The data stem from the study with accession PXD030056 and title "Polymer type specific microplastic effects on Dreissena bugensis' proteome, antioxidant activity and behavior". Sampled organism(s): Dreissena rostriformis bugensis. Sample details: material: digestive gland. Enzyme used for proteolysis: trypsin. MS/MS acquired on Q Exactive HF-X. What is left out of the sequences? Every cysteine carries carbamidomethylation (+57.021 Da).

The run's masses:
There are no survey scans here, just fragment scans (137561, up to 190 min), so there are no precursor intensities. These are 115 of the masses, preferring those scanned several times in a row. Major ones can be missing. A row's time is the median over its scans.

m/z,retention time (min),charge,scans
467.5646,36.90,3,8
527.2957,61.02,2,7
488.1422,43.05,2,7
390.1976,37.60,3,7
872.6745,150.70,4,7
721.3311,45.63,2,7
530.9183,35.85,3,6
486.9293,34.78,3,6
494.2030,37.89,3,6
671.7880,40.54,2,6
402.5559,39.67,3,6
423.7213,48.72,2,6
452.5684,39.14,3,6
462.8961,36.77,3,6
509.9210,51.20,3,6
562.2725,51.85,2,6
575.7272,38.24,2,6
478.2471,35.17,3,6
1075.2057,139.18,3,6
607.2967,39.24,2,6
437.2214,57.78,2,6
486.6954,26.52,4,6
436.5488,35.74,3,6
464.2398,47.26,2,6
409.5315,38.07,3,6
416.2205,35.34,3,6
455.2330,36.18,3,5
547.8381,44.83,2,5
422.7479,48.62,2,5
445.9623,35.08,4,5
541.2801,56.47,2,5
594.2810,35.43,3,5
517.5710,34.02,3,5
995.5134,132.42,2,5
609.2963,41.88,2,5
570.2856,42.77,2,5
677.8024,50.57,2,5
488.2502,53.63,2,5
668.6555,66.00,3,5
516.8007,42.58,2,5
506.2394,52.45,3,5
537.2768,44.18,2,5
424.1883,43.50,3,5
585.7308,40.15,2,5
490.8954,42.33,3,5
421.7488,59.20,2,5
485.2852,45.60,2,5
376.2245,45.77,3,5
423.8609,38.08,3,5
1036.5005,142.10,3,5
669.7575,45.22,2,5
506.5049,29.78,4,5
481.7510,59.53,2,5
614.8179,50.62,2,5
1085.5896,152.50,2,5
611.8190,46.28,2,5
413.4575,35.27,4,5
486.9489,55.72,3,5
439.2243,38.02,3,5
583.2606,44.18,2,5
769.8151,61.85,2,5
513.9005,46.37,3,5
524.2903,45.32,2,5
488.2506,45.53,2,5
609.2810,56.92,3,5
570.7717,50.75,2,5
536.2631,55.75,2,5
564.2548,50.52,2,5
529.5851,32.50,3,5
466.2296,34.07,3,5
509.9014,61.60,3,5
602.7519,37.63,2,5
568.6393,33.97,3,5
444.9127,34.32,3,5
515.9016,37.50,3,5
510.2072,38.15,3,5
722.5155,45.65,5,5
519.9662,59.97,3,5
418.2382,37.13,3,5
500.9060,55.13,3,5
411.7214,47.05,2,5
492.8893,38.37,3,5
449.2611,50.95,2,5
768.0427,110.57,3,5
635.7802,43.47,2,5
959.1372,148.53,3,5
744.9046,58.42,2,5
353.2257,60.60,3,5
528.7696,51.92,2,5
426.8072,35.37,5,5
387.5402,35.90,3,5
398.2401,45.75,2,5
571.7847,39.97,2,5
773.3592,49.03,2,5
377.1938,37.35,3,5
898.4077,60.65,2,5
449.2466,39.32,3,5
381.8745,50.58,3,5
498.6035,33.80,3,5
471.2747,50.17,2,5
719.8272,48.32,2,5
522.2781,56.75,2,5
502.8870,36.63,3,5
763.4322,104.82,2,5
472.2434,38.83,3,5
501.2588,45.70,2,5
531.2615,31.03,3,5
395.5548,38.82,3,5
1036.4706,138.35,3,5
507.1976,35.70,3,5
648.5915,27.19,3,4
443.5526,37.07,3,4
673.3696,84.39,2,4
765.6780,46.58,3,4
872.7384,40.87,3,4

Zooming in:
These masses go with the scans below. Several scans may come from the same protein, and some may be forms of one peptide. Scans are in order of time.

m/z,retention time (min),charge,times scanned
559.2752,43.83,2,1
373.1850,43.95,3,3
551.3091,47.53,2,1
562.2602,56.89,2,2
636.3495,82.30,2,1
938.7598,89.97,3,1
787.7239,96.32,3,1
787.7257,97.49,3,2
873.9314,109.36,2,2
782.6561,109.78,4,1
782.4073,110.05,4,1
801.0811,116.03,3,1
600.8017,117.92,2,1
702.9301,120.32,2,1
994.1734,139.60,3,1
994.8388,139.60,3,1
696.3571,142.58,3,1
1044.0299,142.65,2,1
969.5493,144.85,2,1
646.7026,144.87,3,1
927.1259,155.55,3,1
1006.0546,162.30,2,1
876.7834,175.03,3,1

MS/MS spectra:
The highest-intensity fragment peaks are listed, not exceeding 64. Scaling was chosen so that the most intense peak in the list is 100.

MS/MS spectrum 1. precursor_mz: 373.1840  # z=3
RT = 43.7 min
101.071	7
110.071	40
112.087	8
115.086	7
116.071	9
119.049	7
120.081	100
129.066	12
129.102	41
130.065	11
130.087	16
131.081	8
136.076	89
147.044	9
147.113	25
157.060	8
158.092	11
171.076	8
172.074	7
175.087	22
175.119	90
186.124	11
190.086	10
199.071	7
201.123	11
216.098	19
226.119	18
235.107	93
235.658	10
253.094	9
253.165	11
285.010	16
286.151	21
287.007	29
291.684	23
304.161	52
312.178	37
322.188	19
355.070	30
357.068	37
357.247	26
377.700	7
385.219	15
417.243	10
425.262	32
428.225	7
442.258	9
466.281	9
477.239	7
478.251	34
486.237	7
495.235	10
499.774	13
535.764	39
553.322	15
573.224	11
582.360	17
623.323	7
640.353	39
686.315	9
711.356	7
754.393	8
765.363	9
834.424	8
Best hit: DFTNSQLHR (very strong)
Protein: RRM domain-containing protein (DPMN_081978, A0A9D4BIB9, Dreissena polymorpha)
Peak assignments: 101.071 = imm Q; 110.071 = imm H; 112.087 = imm R-NH3; 120.081 = imm F; 158.092 = y1-NH3; 175.119 = y1; 235.107 = a2; 312.178 = y2; 377.700 = y6(2+); 425.262 = y3; 428.225 = y7(2+); 553.322 = y4; 623.323 = y5-NH3; 640.353 = y5; 754.393 = y6

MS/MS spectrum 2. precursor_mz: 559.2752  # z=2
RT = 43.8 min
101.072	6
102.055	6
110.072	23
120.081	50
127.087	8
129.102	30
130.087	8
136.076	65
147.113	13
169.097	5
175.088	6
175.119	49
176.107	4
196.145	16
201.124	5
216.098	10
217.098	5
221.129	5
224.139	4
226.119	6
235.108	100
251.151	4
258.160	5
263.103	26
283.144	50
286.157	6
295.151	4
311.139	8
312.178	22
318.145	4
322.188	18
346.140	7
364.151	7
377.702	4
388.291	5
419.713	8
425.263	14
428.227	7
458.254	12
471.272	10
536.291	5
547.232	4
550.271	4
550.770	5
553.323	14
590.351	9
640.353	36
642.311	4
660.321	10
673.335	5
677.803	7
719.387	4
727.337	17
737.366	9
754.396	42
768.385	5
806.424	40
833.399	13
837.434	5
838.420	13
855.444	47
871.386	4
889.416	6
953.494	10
Same neutral mass as scan 1, in a different charge state and at about the same time. Shared peaks include that scan's y1, y2, y3, y4, y5, y6, y6(2+) and y7(2+).
Best hit: DFTNSQLHR (very strong)
Protein: RRM domain-containing protein (DPMN_081978, A0A9D4BIB9, Dreissena polymorpha)
Peak assignments: 101.072 = imm Q; 110.072 = imm H; 120.081 = imm F; 175.119 = y1; 216.098 = internal TN; 235.108 = a2; 251.151 = internal LH; 263.103 = b2; 295.151 = y2-NH3; 312.178 = y2; 346.140 = b3-H2O; 364.151 = b3; 377.702 = y6(2+); 419.713 = y7-NH3(2+); 425.263 = y3; 428.227 = y7(2+); 536.291 = y4-NH3; 550.271 = precursor-H2O(2+); 550.770 = precursor-H2O(2+)+i; 553.323 = y4; 640.353 = y5; 737.366 = y6-NH3; 754.396 = y6; 837.434 = y7-H2O; 838.420 = y7-NH3; 855.444 = y7

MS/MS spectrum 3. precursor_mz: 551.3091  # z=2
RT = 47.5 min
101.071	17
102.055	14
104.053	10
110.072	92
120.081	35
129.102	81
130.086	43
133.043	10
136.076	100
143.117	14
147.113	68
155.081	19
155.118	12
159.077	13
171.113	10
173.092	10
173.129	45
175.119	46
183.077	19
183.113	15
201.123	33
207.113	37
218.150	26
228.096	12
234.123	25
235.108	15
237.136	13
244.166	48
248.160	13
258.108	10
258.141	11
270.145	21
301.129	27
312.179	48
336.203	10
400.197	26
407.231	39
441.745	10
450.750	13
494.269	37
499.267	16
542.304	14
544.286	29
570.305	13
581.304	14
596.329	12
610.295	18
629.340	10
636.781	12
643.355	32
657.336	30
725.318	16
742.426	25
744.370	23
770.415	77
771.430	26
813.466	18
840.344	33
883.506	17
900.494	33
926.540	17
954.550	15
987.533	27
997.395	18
Best hit: not identified

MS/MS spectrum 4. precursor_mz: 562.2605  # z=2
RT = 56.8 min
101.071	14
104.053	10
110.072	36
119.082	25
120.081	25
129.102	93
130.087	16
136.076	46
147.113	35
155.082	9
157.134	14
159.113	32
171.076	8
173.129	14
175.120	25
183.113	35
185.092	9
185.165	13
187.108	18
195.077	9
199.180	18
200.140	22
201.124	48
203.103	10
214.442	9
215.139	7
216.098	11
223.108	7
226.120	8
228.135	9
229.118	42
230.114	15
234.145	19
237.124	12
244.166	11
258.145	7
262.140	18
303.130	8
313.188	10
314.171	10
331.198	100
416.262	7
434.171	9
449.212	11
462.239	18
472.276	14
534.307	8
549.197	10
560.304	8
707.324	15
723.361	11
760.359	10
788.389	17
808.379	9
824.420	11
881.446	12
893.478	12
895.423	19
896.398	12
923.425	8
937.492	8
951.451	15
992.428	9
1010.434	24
Best hit: LDSTNMMPSK (very strong)
Protein: RRM domain-containing protein (DPMN_081978, A0A9D4BIB9, Dreissena polymorpha)
Peak assignments: 104.053 = imm M; 129.102 = y1-H2O; 130.087 = y1-NH3; 147.113 = y1; 201.124 = a2; 229.118 = b2; 234.145 = y2; 303.130 = internal STN; 313.188 = y3-H2O; 314.171 = y3-NH3; 331.198 = y3; 434.171 = internal STNM; 462.239 = y4; 707.324 = y6; 808.379 = y7; 992.428 = y9-H2O; 1010.434 = y9

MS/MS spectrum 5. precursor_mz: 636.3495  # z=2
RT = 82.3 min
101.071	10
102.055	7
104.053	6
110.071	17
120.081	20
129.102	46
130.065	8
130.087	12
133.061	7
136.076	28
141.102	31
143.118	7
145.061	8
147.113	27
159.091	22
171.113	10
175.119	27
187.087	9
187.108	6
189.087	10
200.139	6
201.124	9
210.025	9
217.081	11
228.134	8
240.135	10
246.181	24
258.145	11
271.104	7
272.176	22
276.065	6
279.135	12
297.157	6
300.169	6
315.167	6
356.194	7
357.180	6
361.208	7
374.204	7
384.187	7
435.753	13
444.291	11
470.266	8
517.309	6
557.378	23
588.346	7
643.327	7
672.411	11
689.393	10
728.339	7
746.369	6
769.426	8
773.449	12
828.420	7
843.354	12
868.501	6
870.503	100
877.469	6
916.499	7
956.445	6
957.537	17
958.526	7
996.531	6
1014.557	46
Best hit: SGLGSPTDIAVVR (very strong)
Protein: Cilia- and flagella-associated protein 206 (DPMN_068052, A0A9D3Z1G8, Dreissena polymorpha)
Peak assignments: 145.061 = b2; 175.119 = y1; 228.134 = internal GLG; 240.135 = b3-H2O; 258.145 = b3; 297.157 = b4-H2O; 315.167 = b4; 384.187 = b5-H2O; 435.753 = y8(2+); 444.291 = y4; 470.266 = y9-H2O(2+); 557.378 = y5; 672.411 = y6; 773.449 = y7; 870.503 = y8; 957.537 = y9; 1014.557 = y10

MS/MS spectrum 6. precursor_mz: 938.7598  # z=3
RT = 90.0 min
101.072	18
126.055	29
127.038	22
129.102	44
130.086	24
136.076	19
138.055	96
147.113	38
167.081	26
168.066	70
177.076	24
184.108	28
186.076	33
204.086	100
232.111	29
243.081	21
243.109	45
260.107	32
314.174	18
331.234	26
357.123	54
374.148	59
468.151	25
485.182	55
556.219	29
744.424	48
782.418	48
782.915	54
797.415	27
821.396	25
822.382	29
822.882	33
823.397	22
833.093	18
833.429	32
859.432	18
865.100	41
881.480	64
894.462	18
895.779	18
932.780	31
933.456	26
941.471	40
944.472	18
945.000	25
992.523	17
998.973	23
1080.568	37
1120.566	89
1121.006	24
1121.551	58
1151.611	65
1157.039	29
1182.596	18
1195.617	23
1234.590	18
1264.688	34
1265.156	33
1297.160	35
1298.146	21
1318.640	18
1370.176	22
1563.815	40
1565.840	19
Best hit: QMNQADEDGCTPAMLAAQHGNLEALK at M+1 (very strong)
Protein: SAM domain-containing protein (DPMN_036590, A0A9D4MDU5, Dreissena polymorpha)
Peak assignments: 101.072 = a1; 129.102 = y1-H2O; 130.086 = y1-NH3; 147.113 = y1; 232.111 = a2; 243.081 = b2-NH3; 260.107 = b2; 331.234 = y3; 357.123 = b3-NH3; 374.148 = b3; 485.182 = b4-NH3; 556.219 = b5-NH3; 744.424 = y7; 782.418 = y15(2+); 782.915 = y15(2+)+i; 881.480 = y8; 941.471 = y18(2+); 992.523 = y9-NH3; 998.973 = y19(2+); 1080.568 = y10; 1121.006 = y21(2+); 1151.611 = y11; 1264.688 = y12; 1563.815 = y15

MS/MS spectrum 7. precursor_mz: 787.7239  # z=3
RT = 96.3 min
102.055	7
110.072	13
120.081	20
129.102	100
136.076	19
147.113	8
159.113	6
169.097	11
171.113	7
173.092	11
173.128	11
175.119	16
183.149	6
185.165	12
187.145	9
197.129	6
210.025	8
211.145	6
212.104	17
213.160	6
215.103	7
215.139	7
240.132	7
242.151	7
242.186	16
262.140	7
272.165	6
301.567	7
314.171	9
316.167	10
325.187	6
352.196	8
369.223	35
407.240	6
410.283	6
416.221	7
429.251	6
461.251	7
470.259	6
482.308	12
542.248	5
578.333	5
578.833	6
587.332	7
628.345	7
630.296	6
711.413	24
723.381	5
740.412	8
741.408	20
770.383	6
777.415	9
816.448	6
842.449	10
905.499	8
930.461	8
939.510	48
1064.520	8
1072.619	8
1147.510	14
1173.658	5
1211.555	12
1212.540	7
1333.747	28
Best hit: IGLTWHCQTGGPNPMTQLPPR (strong)
Protein: ATP synthase F(0) complex subunit e, mitochondrial (DPMN_098180, A0A9D4LCJ4, Dreissena polymorpha)
Peak assignments: 110.072 = imm H; 171.113 = b2; 175.119 = y1; 212.104 = internal GGP; 352.196 = y3-NH3; 369.223 = y3; 461.251 = y8-H2O(2+); 470.259 = y8(2+); 482.308 = y4; 711.413 = y6; 842.449 = y7; 939.510 = y8; 1211.555 = b11

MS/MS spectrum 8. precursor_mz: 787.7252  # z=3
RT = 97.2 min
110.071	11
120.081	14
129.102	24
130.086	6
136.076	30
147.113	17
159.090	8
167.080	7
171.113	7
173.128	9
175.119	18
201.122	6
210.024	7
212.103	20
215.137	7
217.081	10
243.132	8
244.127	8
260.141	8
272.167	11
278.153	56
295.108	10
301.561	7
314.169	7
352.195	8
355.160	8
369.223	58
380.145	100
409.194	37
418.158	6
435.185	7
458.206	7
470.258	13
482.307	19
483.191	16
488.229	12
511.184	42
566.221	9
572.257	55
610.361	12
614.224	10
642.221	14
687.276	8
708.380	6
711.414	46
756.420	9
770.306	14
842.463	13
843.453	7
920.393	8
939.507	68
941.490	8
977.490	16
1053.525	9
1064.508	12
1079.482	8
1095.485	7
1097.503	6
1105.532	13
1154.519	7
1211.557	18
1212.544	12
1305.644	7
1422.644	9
The same precursor as scan 7. Recurring here: scan 7's b11, y1, y3, y4, y6, y7, y8 and y8(2+).
Best hit: IGLTWHCQTGGPNPMTQLPPR (very strong)
Protein: ATP synthase F(0) complex subunit e, mitochondrial (DPMN_098180, A0A9D4LCJ4, Dreissena polymorpha)
Peak assignments: 110.071 = imm H; 159.090 = imm W; 171.113 = b2; 175.119 = y1; 212.103 = internal GGP; 272.167 = y2; 352.195 = y3-NH3; 369.223 = y3; 458.206 = internal PMTQ; 470.258 = y8(2+); 482.307 = y4; 610.361 = y5; 708.380 = b6; 711.414 = y6; 842.463 = y7; 939.507 = y8; 1097.503 = b9; 1154.519 = b10; 1211.557 = b11; 1422.644 = b13

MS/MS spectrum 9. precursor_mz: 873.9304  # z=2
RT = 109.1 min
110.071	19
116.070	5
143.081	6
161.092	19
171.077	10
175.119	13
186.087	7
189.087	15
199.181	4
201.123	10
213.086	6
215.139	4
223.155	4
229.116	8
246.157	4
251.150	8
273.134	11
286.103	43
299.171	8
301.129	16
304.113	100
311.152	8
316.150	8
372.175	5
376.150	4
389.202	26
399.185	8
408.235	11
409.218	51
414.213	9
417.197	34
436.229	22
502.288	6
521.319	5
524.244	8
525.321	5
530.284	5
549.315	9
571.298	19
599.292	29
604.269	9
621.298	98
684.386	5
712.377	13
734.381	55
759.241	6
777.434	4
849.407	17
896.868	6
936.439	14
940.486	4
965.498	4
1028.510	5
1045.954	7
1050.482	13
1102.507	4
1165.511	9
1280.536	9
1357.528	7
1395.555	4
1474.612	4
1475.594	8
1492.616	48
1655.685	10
Best hit: LTNQDFSDMGLPVGPR (very weak); or SQRTGDGEPAAAHRHR at M+1 (very weak)
The evidence is split between these peptides.
Protein: SAM domain-containing protein (DPMN_036590, A0A9D4MDU5, Dreissena polymorpha), if the peptide is right
Peak assignments (top candidate): 175.119 = y1; 215.139 = b2; 525.321 = y5; 1028.510 = y10

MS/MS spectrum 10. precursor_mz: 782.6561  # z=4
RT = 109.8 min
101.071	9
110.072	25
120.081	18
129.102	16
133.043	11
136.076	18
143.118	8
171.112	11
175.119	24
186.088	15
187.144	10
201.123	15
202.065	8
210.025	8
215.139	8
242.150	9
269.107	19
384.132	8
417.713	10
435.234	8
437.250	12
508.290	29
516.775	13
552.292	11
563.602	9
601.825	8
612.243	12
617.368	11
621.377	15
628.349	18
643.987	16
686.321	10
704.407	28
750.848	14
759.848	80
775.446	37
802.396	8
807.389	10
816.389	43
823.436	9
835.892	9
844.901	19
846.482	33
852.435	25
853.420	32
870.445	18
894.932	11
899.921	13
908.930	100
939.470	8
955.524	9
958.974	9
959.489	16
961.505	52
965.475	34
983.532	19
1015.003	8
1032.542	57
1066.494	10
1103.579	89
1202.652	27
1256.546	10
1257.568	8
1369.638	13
Best hit: NTRPVNTSILNPTVHILSDDSACIAYVR at M+1 (weak); or NTRPVNTSILN(deam)PTVHILSDDSACIAYVR (very weak)
The extra dalton could be deamidation or an isotope peak.
Protein: Calcium/calmodulin-dependent protein kinase II association-domain domain-containing protein (DPMN_037043, A0A9D4MBW7, Dreissena polymorpha)
Peak assignments (top candidate): 110.072 = imm H; 133.043 = imm C(cam); 136.076 = imm Y; 175.119 = y1; 435.234 = internal PTVH; 437.250 = y3; 508.290 = y4; 621.377 = y5; 852.435 = y7; 853.420 = b8-NH3; 870.445 = b8; 939.470 = y8; 955.524 = a9; 958.974 = y17(2+); 983.532 = b9; 1256.546 = y11; 1369.638 = y12

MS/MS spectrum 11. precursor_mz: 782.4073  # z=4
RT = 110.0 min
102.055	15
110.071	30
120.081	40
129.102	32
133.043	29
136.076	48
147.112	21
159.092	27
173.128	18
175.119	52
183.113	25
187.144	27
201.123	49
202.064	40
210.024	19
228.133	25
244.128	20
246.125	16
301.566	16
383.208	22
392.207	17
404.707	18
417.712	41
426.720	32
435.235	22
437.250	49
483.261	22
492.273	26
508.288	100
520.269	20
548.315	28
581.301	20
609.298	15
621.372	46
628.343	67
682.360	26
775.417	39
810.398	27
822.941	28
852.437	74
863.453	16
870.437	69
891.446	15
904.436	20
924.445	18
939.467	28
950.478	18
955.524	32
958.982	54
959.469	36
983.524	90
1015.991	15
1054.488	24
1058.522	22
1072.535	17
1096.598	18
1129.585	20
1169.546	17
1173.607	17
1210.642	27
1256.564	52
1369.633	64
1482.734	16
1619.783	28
Best hit: NTRPVNTSILNPTVHILSDDSACIAYVR (very strong)
Protein: Calcium/calmodulin-dependent protein kinase II association-domain domain-containing protein (DPMN_037043, A0A9D4MBW7, Dreissena polymorpha)
Peak assignments: 110.071 = imm H; 133.043 = imm C(cam); 136.076 = imm Y; 173.128 = internal SI-CO; 175.119 = y1; 183.113 = internal SI-H2O; 201.123 = internal SI; 228.133 = internal LN; 383.208 = b7-H2O(2+); 392.207 = b7(2+); 426.720 = y7(2+); 435.235 = internal PTVH; 437.250 = y3; 483.261 = b9-H2O(2+); 492.273 = b9(2+); 508.288 = y4; 548.315 = internal PTVHI; 621.372 = y5; 682.360 = b6; 810.398 = y14(2+); 822.941 = b15(2+); 852.437 = y7; 870.437 = b8; 939.467 = y8; 950.478 = y17-NH3(2+); 955.524 = a9; 958.982 = y17(2+); 983.524 = b9; 1015.991 = y18(2+); 1054.488 = y9; 1072.535 = y19(2+); 1096.598 = b10; 1129.585 = b21-NH3(2+); 1169.546 = y10; 1173.607 = b22(2+); 1210.642 = b11; 1256.564 = y11; 1369.633 = y12; 1482.734 = y13; 1619.783 = y14

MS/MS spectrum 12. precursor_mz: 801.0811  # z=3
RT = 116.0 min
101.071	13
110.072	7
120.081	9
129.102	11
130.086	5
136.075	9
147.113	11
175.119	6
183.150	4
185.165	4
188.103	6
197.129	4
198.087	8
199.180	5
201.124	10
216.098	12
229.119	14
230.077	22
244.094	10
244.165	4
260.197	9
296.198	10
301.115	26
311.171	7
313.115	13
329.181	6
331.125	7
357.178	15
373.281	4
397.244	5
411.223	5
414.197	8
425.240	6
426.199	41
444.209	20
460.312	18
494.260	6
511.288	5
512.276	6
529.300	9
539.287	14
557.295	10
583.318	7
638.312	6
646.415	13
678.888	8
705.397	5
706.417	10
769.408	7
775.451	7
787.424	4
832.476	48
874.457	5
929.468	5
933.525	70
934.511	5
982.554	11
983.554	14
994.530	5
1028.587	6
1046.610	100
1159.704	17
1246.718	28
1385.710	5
Best hit: DNALIQMAEAHQAQLAIAHLDK (strong)
Protein: RRM domain-containing protein (DPMN_081978, A0A9D4BIB9, Dreissena polymorpha)
Peak assignments: 101.071 = imm Q; 110.072 = imm H; 129.102 = y1-H2O; 130.086 = y1-NH3; 147.113 = y1; 230.077 = b2; 301.115 = b3; 414.197 = b4; 512.276 = y4; 583.318 = y5; 638.312 = b6-NH3; 929.468 = y17-NH3(2+); 994.530 = y18(2+)

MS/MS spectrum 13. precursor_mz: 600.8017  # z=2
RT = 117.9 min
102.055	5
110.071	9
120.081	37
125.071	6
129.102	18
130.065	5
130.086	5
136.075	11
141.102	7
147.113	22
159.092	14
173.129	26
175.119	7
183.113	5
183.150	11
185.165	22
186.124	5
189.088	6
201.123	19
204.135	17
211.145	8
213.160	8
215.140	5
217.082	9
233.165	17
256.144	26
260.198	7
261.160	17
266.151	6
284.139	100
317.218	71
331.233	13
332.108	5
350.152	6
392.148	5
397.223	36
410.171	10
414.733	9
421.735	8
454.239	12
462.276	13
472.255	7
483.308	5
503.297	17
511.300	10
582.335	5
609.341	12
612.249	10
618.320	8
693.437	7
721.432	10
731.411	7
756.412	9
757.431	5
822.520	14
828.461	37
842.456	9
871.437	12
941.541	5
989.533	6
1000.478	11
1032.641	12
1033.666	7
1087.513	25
Best hit: ISEDFFMAIK (very strong)
Protein: Uncharacterized protein (DPMN_140713, A0A9D4JGX8, Dreissena polymorpha)
Peak assignments: 102.055 = imm E; 120.081 = imm F; 129.102 = y1-H2O; 130.086 = y1-NH3; 147.113 = y1; 173.129 = a2; 183.113 = b2-H2O; 201.123 = b2; 260.198 = y2; 331.233 = y3; 332.108 = internal SED; 350.152 = internal FMA; 410.171 = internal DFF; 462.276 = y4; 609.341 = y5; 756.412 = y6; 871.437 = y7; 1000.478 = y8; 1087.513 = y9

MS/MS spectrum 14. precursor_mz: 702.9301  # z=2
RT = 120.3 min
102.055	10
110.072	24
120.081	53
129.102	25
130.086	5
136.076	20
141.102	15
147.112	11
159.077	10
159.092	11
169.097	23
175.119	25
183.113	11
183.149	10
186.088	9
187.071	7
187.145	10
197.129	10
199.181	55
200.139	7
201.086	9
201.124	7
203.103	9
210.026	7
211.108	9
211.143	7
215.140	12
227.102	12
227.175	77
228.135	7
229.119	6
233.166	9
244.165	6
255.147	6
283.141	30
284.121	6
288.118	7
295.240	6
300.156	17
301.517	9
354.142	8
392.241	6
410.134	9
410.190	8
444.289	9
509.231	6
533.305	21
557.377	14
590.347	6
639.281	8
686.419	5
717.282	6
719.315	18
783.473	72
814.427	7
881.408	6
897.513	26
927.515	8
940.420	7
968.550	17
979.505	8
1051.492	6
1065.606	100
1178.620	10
Best hit: LLLPANPEIGVLR (very strong)
Protein: Cilia- and flagella-associated protein 206 (DPMN_068052, A0A9D3Z1G8, Dreissena polymorpha)
Peak assignments: 102.055 = imm E; 141.102 = internal PA-CO; 169.097 = internal PA; 175.119 = y1; 183.149 = internal LP-CO; 186.088 = internal AN; 199.181 = a2; 211.143 = internal LP; 227.102 = internal PE; 227.175 = b2; 283.141 = internal PAN; 300.156 = internal EIG; 392.241 = y7(2+); 444.289 = y4; 533.305 = y10(2+); 557.377 = y5; 686.419 = y6; 783.473 = y7; 897.513 = y8; 968.550 = y9; 1065.606 = y10

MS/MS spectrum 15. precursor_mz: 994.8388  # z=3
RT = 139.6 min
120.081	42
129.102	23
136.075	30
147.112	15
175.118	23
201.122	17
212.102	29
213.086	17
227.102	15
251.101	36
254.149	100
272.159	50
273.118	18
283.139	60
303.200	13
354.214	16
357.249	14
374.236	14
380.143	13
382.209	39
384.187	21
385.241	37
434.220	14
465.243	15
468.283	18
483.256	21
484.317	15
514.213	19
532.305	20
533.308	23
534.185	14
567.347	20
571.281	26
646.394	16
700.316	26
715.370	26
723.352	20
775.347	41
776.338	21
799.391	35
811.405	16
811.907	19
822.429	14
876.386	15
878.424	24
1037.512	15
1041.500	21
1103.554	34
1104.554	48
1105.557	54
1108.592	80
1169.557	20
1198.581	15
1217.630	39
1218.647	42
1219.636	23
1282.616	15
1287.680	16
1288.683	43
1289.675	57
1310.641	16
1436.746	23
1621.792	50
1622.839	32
Best hit: GTLLVTPNAVMFDPDVSDPLVVEHGTEK at M+2 (strong)
Protein: Oxidation resistance protein 1 (DPMN_102643, A0A9D4LJE1, Dreissena polymorpha)
Peak assignments: 120.081 = imm F; 129.102 = y1-H2O; 147.112 = y1; 254.149 = b3-H2O; 272.159 = b3; 283.139 = internal PNA; 357.249 = a4; 382.209 = internal PNAV; 384.187 = internal TPNA; 385.241 = b4; 434.220 = y4; 465.243 = internal VVEH; 484.317 = b5; 514.213 = internal PDVSD; 567.347 = b6-H2O; 571.281 = y5; 700.316 = y6; 799.391 = y7; 811.405 = y15(2+); 811.907 = y15(2+)+i; 1108.592 = y10; 1198.581 = y22(2+); 1310.641 = y12; 1621.792 = y15

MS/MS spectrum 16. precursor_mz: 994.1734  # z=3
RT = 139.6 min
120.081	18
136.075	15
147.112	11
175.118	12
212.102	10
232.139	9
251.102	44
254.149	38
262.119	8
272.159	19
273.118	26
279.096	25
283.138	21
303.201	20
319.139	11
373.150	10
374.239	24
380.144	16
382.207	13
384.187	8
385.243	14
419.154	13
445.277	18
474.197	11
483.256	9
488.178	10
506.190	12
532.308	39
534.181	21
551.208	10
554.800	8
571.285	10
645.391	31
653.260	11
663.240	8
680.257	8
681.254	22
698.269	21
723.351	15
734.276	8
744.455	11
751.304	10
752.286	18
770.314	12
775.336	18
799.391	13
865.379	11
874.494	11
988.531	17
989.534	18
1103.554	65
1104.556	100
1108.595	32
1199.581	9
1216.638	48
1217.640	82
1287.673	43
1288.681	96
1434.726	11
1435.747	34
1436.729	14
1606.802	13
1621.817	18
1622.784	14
Best hit: GTLLVTPNAVMFDPDVSDPLVVEHGTEK (strong)
Protein: Oxidation resistance protein 1 (DPMN_102643, A0A9D4LJE1, Dreissena polymorpha)
Peak assignments: 120.081 = imm F; 147.112 = y1; 254.149 = b3-H2O; 272.159 = b3; 385.243 = b4; 554.800 = y10(2+); 571.285 = y5; 799.391 = y7; 1108.595 = y10

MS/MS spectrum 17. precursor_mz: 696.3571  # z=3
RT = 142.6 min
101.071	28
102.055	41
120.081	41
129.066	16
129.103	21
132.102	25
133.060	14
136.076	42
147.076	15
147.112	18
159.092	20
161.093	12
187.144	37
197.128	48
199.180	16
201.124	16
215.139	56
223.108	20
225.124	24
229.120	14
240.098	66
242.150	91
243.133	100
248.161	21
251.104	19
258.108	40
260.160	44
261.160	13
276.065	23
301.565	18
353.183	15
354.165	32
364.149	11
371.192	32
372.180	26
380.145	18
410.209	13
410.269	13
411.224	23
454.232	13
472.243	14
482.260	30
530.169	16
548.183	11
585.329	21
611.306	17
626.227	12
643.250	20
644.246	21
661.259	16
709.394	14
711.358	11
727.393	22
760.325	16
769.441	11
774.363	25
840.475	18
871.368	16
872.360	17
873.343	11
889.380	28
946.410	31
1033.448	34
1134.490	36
Best hit: LTEQLIAAITSGDYEAYTK (very strong)
Protein: Calcium/calmodulin-dependent protein kinase II association-domain domain-containing protein (DPMN_037043, A0A9D4MBW7, Dreissena polymorpha)
Peak assignments: 101.071 = imm Q; 102.055 = imm E; 129.103 = y1-H2O; 136.076 = imm Y; 147.112 = y1; 187.144 = a2; 197.128 = b2-H2O; 215.139 = b2; 248.161 = y2; 353.183 = internal EQL-H2O; 364.149 = internal YEA; 371.192 = internal EQL; 411.224 = y3; 454.232 = b4-H2O; 472.243 = b4; 482.260 = y4; 585.329 = b5; 611.306 = y5; 769.441 = b7; 774.363 = y6; 840.475 = b8; 871.368 = y7-H2O; 872.360 = y7-NH3; 889.380 = y7; 946.410 = y8; 1033.448 = y9; 1134.490 = y10

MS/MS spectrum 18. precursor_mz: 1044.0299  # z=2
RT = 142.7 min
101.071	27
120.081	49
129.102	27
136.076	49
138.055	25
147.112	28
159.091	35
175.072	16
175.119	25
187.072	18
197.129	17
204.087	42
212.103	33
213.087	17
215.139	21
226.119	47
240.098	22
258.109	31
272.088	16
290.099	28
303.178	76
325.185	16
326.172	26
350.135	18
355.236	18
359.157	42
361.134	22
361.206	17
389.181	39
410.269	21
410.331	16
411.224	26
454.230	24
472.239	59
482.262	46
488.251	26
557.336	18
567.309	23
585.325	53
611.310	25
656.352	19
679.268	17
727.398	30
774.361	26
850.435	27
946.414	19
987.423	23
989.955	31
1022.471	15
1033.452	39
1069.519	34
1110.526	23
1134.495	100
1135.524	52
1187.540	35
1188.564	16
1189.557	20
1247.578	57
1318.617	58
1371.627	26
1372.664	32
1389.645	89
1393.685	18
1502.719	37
Same neutral mass as scan 17, in a different charge state and at about the same time. Recurring here: scan 17's y1, y3, y4, y5, y6, y8, y9 and y10.
Best hit: LTEQLIAAITSGDYEAYTK (very strong)
Protein: Calcium/calmodulin-dependent protein kinase II association-domain domain-containing protein (DPMN_037043, A0A9D4MBW7, Dreissena polymorpha)
Peak assignments: 101.071 = imm Q; 129.102 = y1-H2O; 136.076 = imm Y; 147.112 = y1; 197.129 = b2-H2O; 215.139 = b2; 240.098 = internal EQ-H2O; 258.109 = internal EQ; 326.172 = b3-H2O; 355.236 = internal QLI; 359.157 = internal TEQ; 361.134 = internal TSGD; 411.224 = y3; 454.230 = b4-H2O; 472.239 = b4; 482.262 = y4; 567.309 = b5-H2O; 585.325 = b5; 611.310 = y5; 774.361 = y6; 946.414 = y8; 1033.452 = y9; 1134.495 = y10; 1247.578 = y11; 1318.617 = y12; 1389.645 = y13

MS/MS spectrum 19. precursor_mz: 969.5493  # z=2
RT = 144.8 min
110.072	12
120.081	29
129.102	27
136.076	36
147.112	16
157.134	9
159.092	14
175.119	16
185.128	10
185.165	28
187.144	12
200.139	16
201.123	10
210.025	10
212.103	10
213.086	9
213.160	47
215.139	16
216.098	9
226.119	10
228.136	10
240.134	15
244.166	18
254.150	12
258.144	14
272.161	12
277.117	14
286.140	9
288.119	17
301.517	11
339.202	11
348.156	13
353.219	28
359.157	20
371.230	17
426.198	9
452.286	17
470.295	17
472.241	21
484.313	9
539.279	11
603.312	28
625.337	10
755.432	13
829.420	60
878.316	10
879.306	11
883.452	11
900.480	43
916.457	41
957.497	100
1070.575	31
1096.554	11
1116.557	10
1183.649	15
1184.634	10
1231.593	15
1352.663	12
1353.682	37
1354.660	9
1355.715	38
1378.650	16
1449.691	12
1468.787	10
Best hit: IVVSAIGDLLGPTVNNLDK (very strong)
Protein: Uncharacterized protein (DPMN_034900, A0A9D4M9I6, Dreissena polymorpha)
Peak assignments: 129.102 = y1-H2O; 147.112 = y1; 185.165 = a2; 213.160 = b2; 240.134 = internal VSA-H2O; 254.150 = internal SAI-H2O; 258.144 = internal VSA; 272.161 = internal SAI; 286.140 = internal IGD; 371.230 = internal VSAI; 452.286 = b5-H2O; 470.295 = b5; 472.241 = y4-NH3; 603.312 = y5; 755.432 = b8; 883.452 = y8-NH3; 900.480 = y8; 957.497 = y9; 1070.575 = y10; 1183.649 = y11; 1355.715 = y13; 1468.787 = y14

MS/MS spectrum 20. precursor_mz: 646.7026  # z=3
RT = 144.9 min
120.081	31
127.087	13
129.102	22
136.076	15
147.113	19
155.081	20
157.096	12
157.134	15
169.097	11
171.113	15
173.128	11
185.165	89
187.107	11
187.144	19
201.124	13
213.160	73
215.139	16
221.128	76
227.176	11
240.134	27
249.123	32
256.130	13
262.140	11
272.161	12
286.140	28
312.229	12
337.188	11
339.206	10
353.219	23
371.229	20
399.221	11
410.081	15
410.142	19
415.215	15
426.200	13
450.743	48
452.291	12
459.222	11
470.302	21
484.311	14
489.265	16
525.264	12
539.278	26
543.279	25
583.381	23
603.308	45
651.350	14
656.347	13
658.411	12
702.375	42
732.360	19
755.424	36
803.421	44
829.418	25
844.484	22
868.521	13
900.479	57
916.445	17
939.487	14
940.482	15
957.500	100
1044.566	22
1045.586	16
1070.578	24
The same neutral mass as scan 19, in a different charge state and at about the same time. Shared peaks include scan 19's b2, b5, b8, y1, y5, y8, y9 and y10.
Best hit: IVVSAIGDLLGPTVNNLDK (very strong)
Protein: Uncharacterized protein (DPMN_034900, A0A9D4M9I6, Dreissena polymorpha)
Peak assignments: 127.087 = internal GP-CO; 129.102 = y1-H2O; 147.113 = y1; 155.081 = internal GP; 169.097 = internal VS-H2O; 171.113 = internal IG; 173.128 = internal TV-CO; 185.165 = a2; 187.107 = internal VS; 201.124 = internal TV; 213.160 = b2; 227.176 = internal LL; 256.130 = internal GPT; 262.140 = y2; 272.161 = internal SAI; 286.140 = internal IGD; 312.229 = b3; 371.229 = internal VSAI; 399.221 = internal IGDL; 450.743 = y8(2+); 452.291 = b5-H2O; 470.302 = b5; 489.265 = y4; 583.381 = b6; 603.308 = y5; 702.375 = y6; 755.424 = b8; 803.421 = y7; 868.521 = b9; 900.479 = y8; 939.487 = y9-H2O; 940.482 = y9-NH3; 957.500 = y9; 1070.578 = y10

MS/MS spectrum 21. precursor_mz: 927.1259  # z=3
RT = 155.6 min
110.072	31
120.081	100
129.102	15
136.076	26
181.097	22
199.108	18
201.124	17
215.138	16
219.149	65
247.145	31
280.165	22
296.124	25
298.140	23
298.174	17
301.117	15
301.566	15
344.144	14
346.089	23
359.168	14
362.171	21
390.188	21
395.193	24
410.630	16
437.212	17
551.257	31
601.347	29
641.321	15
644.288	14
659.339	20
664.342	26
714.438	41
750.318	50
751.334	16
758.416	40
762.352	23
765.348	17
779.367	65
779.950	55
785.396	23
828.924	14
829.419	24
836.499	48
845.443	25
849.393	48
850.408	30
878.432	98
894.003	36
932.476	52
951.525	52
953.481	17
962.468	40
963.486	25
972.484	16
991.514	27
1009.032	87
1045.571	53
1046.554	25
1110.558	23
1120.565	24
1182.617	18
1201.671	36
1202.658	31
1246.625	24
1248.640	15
Best hit: unidentified

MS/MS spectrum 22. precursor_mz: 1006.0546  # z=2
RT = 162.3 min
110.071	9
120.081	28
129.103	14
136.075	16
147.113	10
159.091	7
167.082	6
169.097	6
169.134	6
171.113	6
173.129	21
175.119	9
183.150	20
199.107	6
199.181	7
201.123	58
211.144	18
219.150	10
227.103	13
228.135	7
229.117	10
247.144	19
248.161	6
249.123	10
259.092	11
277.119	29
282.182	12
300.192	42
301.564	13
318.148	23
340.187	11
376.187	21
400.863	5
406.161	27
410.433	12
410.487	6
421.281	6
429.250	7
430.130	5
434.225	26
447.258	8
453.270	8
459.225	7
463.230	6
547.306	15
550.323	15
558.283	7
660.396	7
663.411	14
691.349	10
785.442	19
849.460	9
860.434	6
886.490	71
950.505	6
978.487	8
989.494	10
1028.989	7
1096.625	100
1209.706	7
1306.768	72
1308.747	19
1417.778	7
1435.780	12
Best hit: no reliable match

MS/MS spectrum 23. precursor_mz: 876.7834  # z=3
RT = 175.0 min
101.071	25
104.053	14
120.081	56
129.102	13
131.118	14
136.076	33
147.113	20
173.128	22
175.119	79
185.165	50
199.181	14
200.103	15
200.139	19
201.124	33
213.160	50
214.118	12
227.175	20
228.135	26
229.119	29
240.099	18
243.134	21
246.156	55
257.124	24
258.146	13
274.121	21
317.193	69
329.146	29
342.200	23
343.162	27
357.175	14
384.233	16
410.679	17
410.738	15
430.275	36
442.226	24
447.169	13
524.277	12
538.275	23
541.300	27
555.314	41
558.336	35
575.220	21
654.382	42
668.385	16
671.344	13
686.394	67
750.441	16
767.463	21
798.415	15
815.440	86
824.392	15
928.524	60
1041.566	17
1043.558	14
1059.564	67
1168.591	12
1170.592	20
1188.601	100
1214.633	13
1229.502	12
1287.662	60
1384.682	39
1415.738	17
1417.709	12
Best hit: VILNDVISCAQQVEMLEQQLAAR (very strong)
Protein: Cilia- and flagella-associated protein 206 (DPMN_068052, A0A9D3Z1G8, Dreissena polymorpha)
Peak assignments: 101.071 = imm Q; 104.053 = imm M; 173.128 = internal IS-CO; 175.119 = y1; 185.165 = a2; 199.181 = internal IL-CO; 200.103 = internal AQ; 200.139 = internal LN-CO; 201.124 = internal IS; 213.160 = b2; 227.175 = internal IL; 228.135 = internal LN; 229.119 = internal VE; 243.134 = internal LE; 246.156 = y2; 257.124 = internal QQ; 317.193 = y3; 329.146 = internal NDV; 343.162 = internal LND; 357.175 = internal QVE; 430.275 = y4; 447.169 = internal SCAQ; 555.314 = b5; 558.336 = y5; 654.382 = b6; 686.394 = y6; 750.441 = b7-NH3; 767.463 = b7; 798.415 = y7-NH3; 815.440 = y7; 928.524 = y8; 1059.564 = y9; 1170.592 = y10-H2O; 1188.601 = y10; 1287.662 = y11; 1415.738 = y12

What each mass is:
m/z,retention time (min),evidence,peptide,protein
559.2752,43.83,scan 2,DFTNSQLHR,RRM domain-containing protein (A0A9D4BIB9)
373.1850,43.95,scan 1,DFTNSQLHR,RRM domain-containing protein (A0A9D4BIB9)
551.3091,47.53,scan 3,no label,-
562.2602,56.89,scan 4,LDSTNMMPSK,RRM domain-containing protein (A0A9D4BIB9)
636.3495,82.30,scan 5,SGLGSPTDIAVVR,Cilia- and flagella-associated protein 206 (A0A9D3Z1G8)
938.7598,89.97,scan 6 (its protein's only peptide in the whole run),QMNQADEDGCTPAMLAAQHGNLEALK at M+1,SAM domain-containing protein (A0A9D4MDU5) (rests on one peptide)
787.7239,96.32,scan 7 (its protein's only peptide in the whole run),IGLTWHCQTGGPNPMTQLPPR,"ATP synthase F(0) complex subunit e, mitochondrial (A0A9D4LCJ4) (rests on one peptide)"
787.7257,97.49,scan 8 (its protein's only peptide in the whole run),IGLTWHCQTGGPNPMTQLPPR,"ATP synthase F(0) complex subunit e, mitochondrial (A0A9D4LCJ4) (rests on one peptide)"
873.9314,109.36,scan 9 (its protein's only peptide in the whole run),LTNQDFSDMGLPVGPR (only a guess),"SAM domain-containing protein (A0A9D4MDU5), if the peptide is right (rests on one peptide)"
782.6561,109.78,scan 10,NTRPVNTSILNPTVHILSDDSACIAYVR at M+1 (uncertain),Calcium/calmodulin-dependent protein kinase II association-domain domain-containing protein (A0A9D4MBW7)
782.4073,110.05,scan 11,NTRPVNTSILNPTVHILSDDSACIAYVR,Calcium/calmodulin-dependent protein kinase II association-domain domain-containing protein (A0A9D4MBW7)
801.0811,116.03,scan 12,DNALIQMAEAHQAQLAIAHLDK,RRM domain-containing protein (A0A9D4BIB9)
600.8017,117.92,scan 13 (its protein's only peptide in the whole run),ISEDFFMAIK,Uncharacterized protein (A0A9D4JGX8) (rests on one peptide)
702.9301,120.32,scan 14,LLLPANPEIGVLR,Cilia- and flagella-associated protein 206 (A0A9D3Z1G8)
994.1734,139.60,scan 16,GTLLVTPNAVMFDPDVSDPLVVEHGTEK,Oxidation resistance protein 1 (A0A9D4LJE1)
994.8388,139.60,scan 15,GTLLVTPNAVMFDPDVSDPLVVEHGTEK at M+2,Oxidation resistance protein 1 (A0A9D4LJE1)
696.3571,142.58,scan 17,LTEQLIAAITSGDYEAYTK,Calcium/calmodulin-dependent protein kinase II association-domain domain-containing protein (A0A9D4MBW7)
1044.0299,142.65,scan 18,LTEQLIAAITSGDYEAYTK,Calcium/calmodulin-dependent protein kinase II association-domain domain-containing protein (A0A9D4MBW7)
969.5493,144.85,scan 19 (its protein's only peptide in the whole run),IVVSAIGDLLGPTVNNLDK,Uncharacterized protein (A0A9D4M9I6) (rests on one peptide)
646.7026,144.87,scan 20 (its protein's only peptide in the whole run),IVVSAIGDLLGPTVNNLDK,Uncharacterized protein (A0A9D4M9I6) (rests on one peptide)
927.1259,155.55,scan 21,no label,-
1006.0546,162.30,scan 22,no label,-
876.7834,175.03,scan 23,VILNDVISCAQQVEMLEQQLAAR,Cilia- and flagella-associated protein 206 (A0A9D3Z1G8)

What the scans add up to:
- Scans 1, 2, 4 and 12: 3 peptides of RRM domain-containing protein (DPMN_081978, A0A9D4BIB9, Dreissena polymorpha). These scans cover residues 110-119, 492-513 and 546-554 of its 647 residues.
- Scans 5, 14 and 23: 3 peptides of Cilia- and flagella-associated protein 206 (DPMN_068052, A0A9D3Z1G8, Dreissena polymorpha). These scans cover residues 142-154, 277-299 and 431-443 of its 624 residues.
- Scans 10, 11, 17 and 18: 2 peptides of Calcium/calmodulin-dependent protein kinase II association-domain domain-containing protein (DPMN_037043, A0A9D4MBW7, Dreissena polymorpha). These scans cover residues 109-127 and 162-189 of its 234 residues.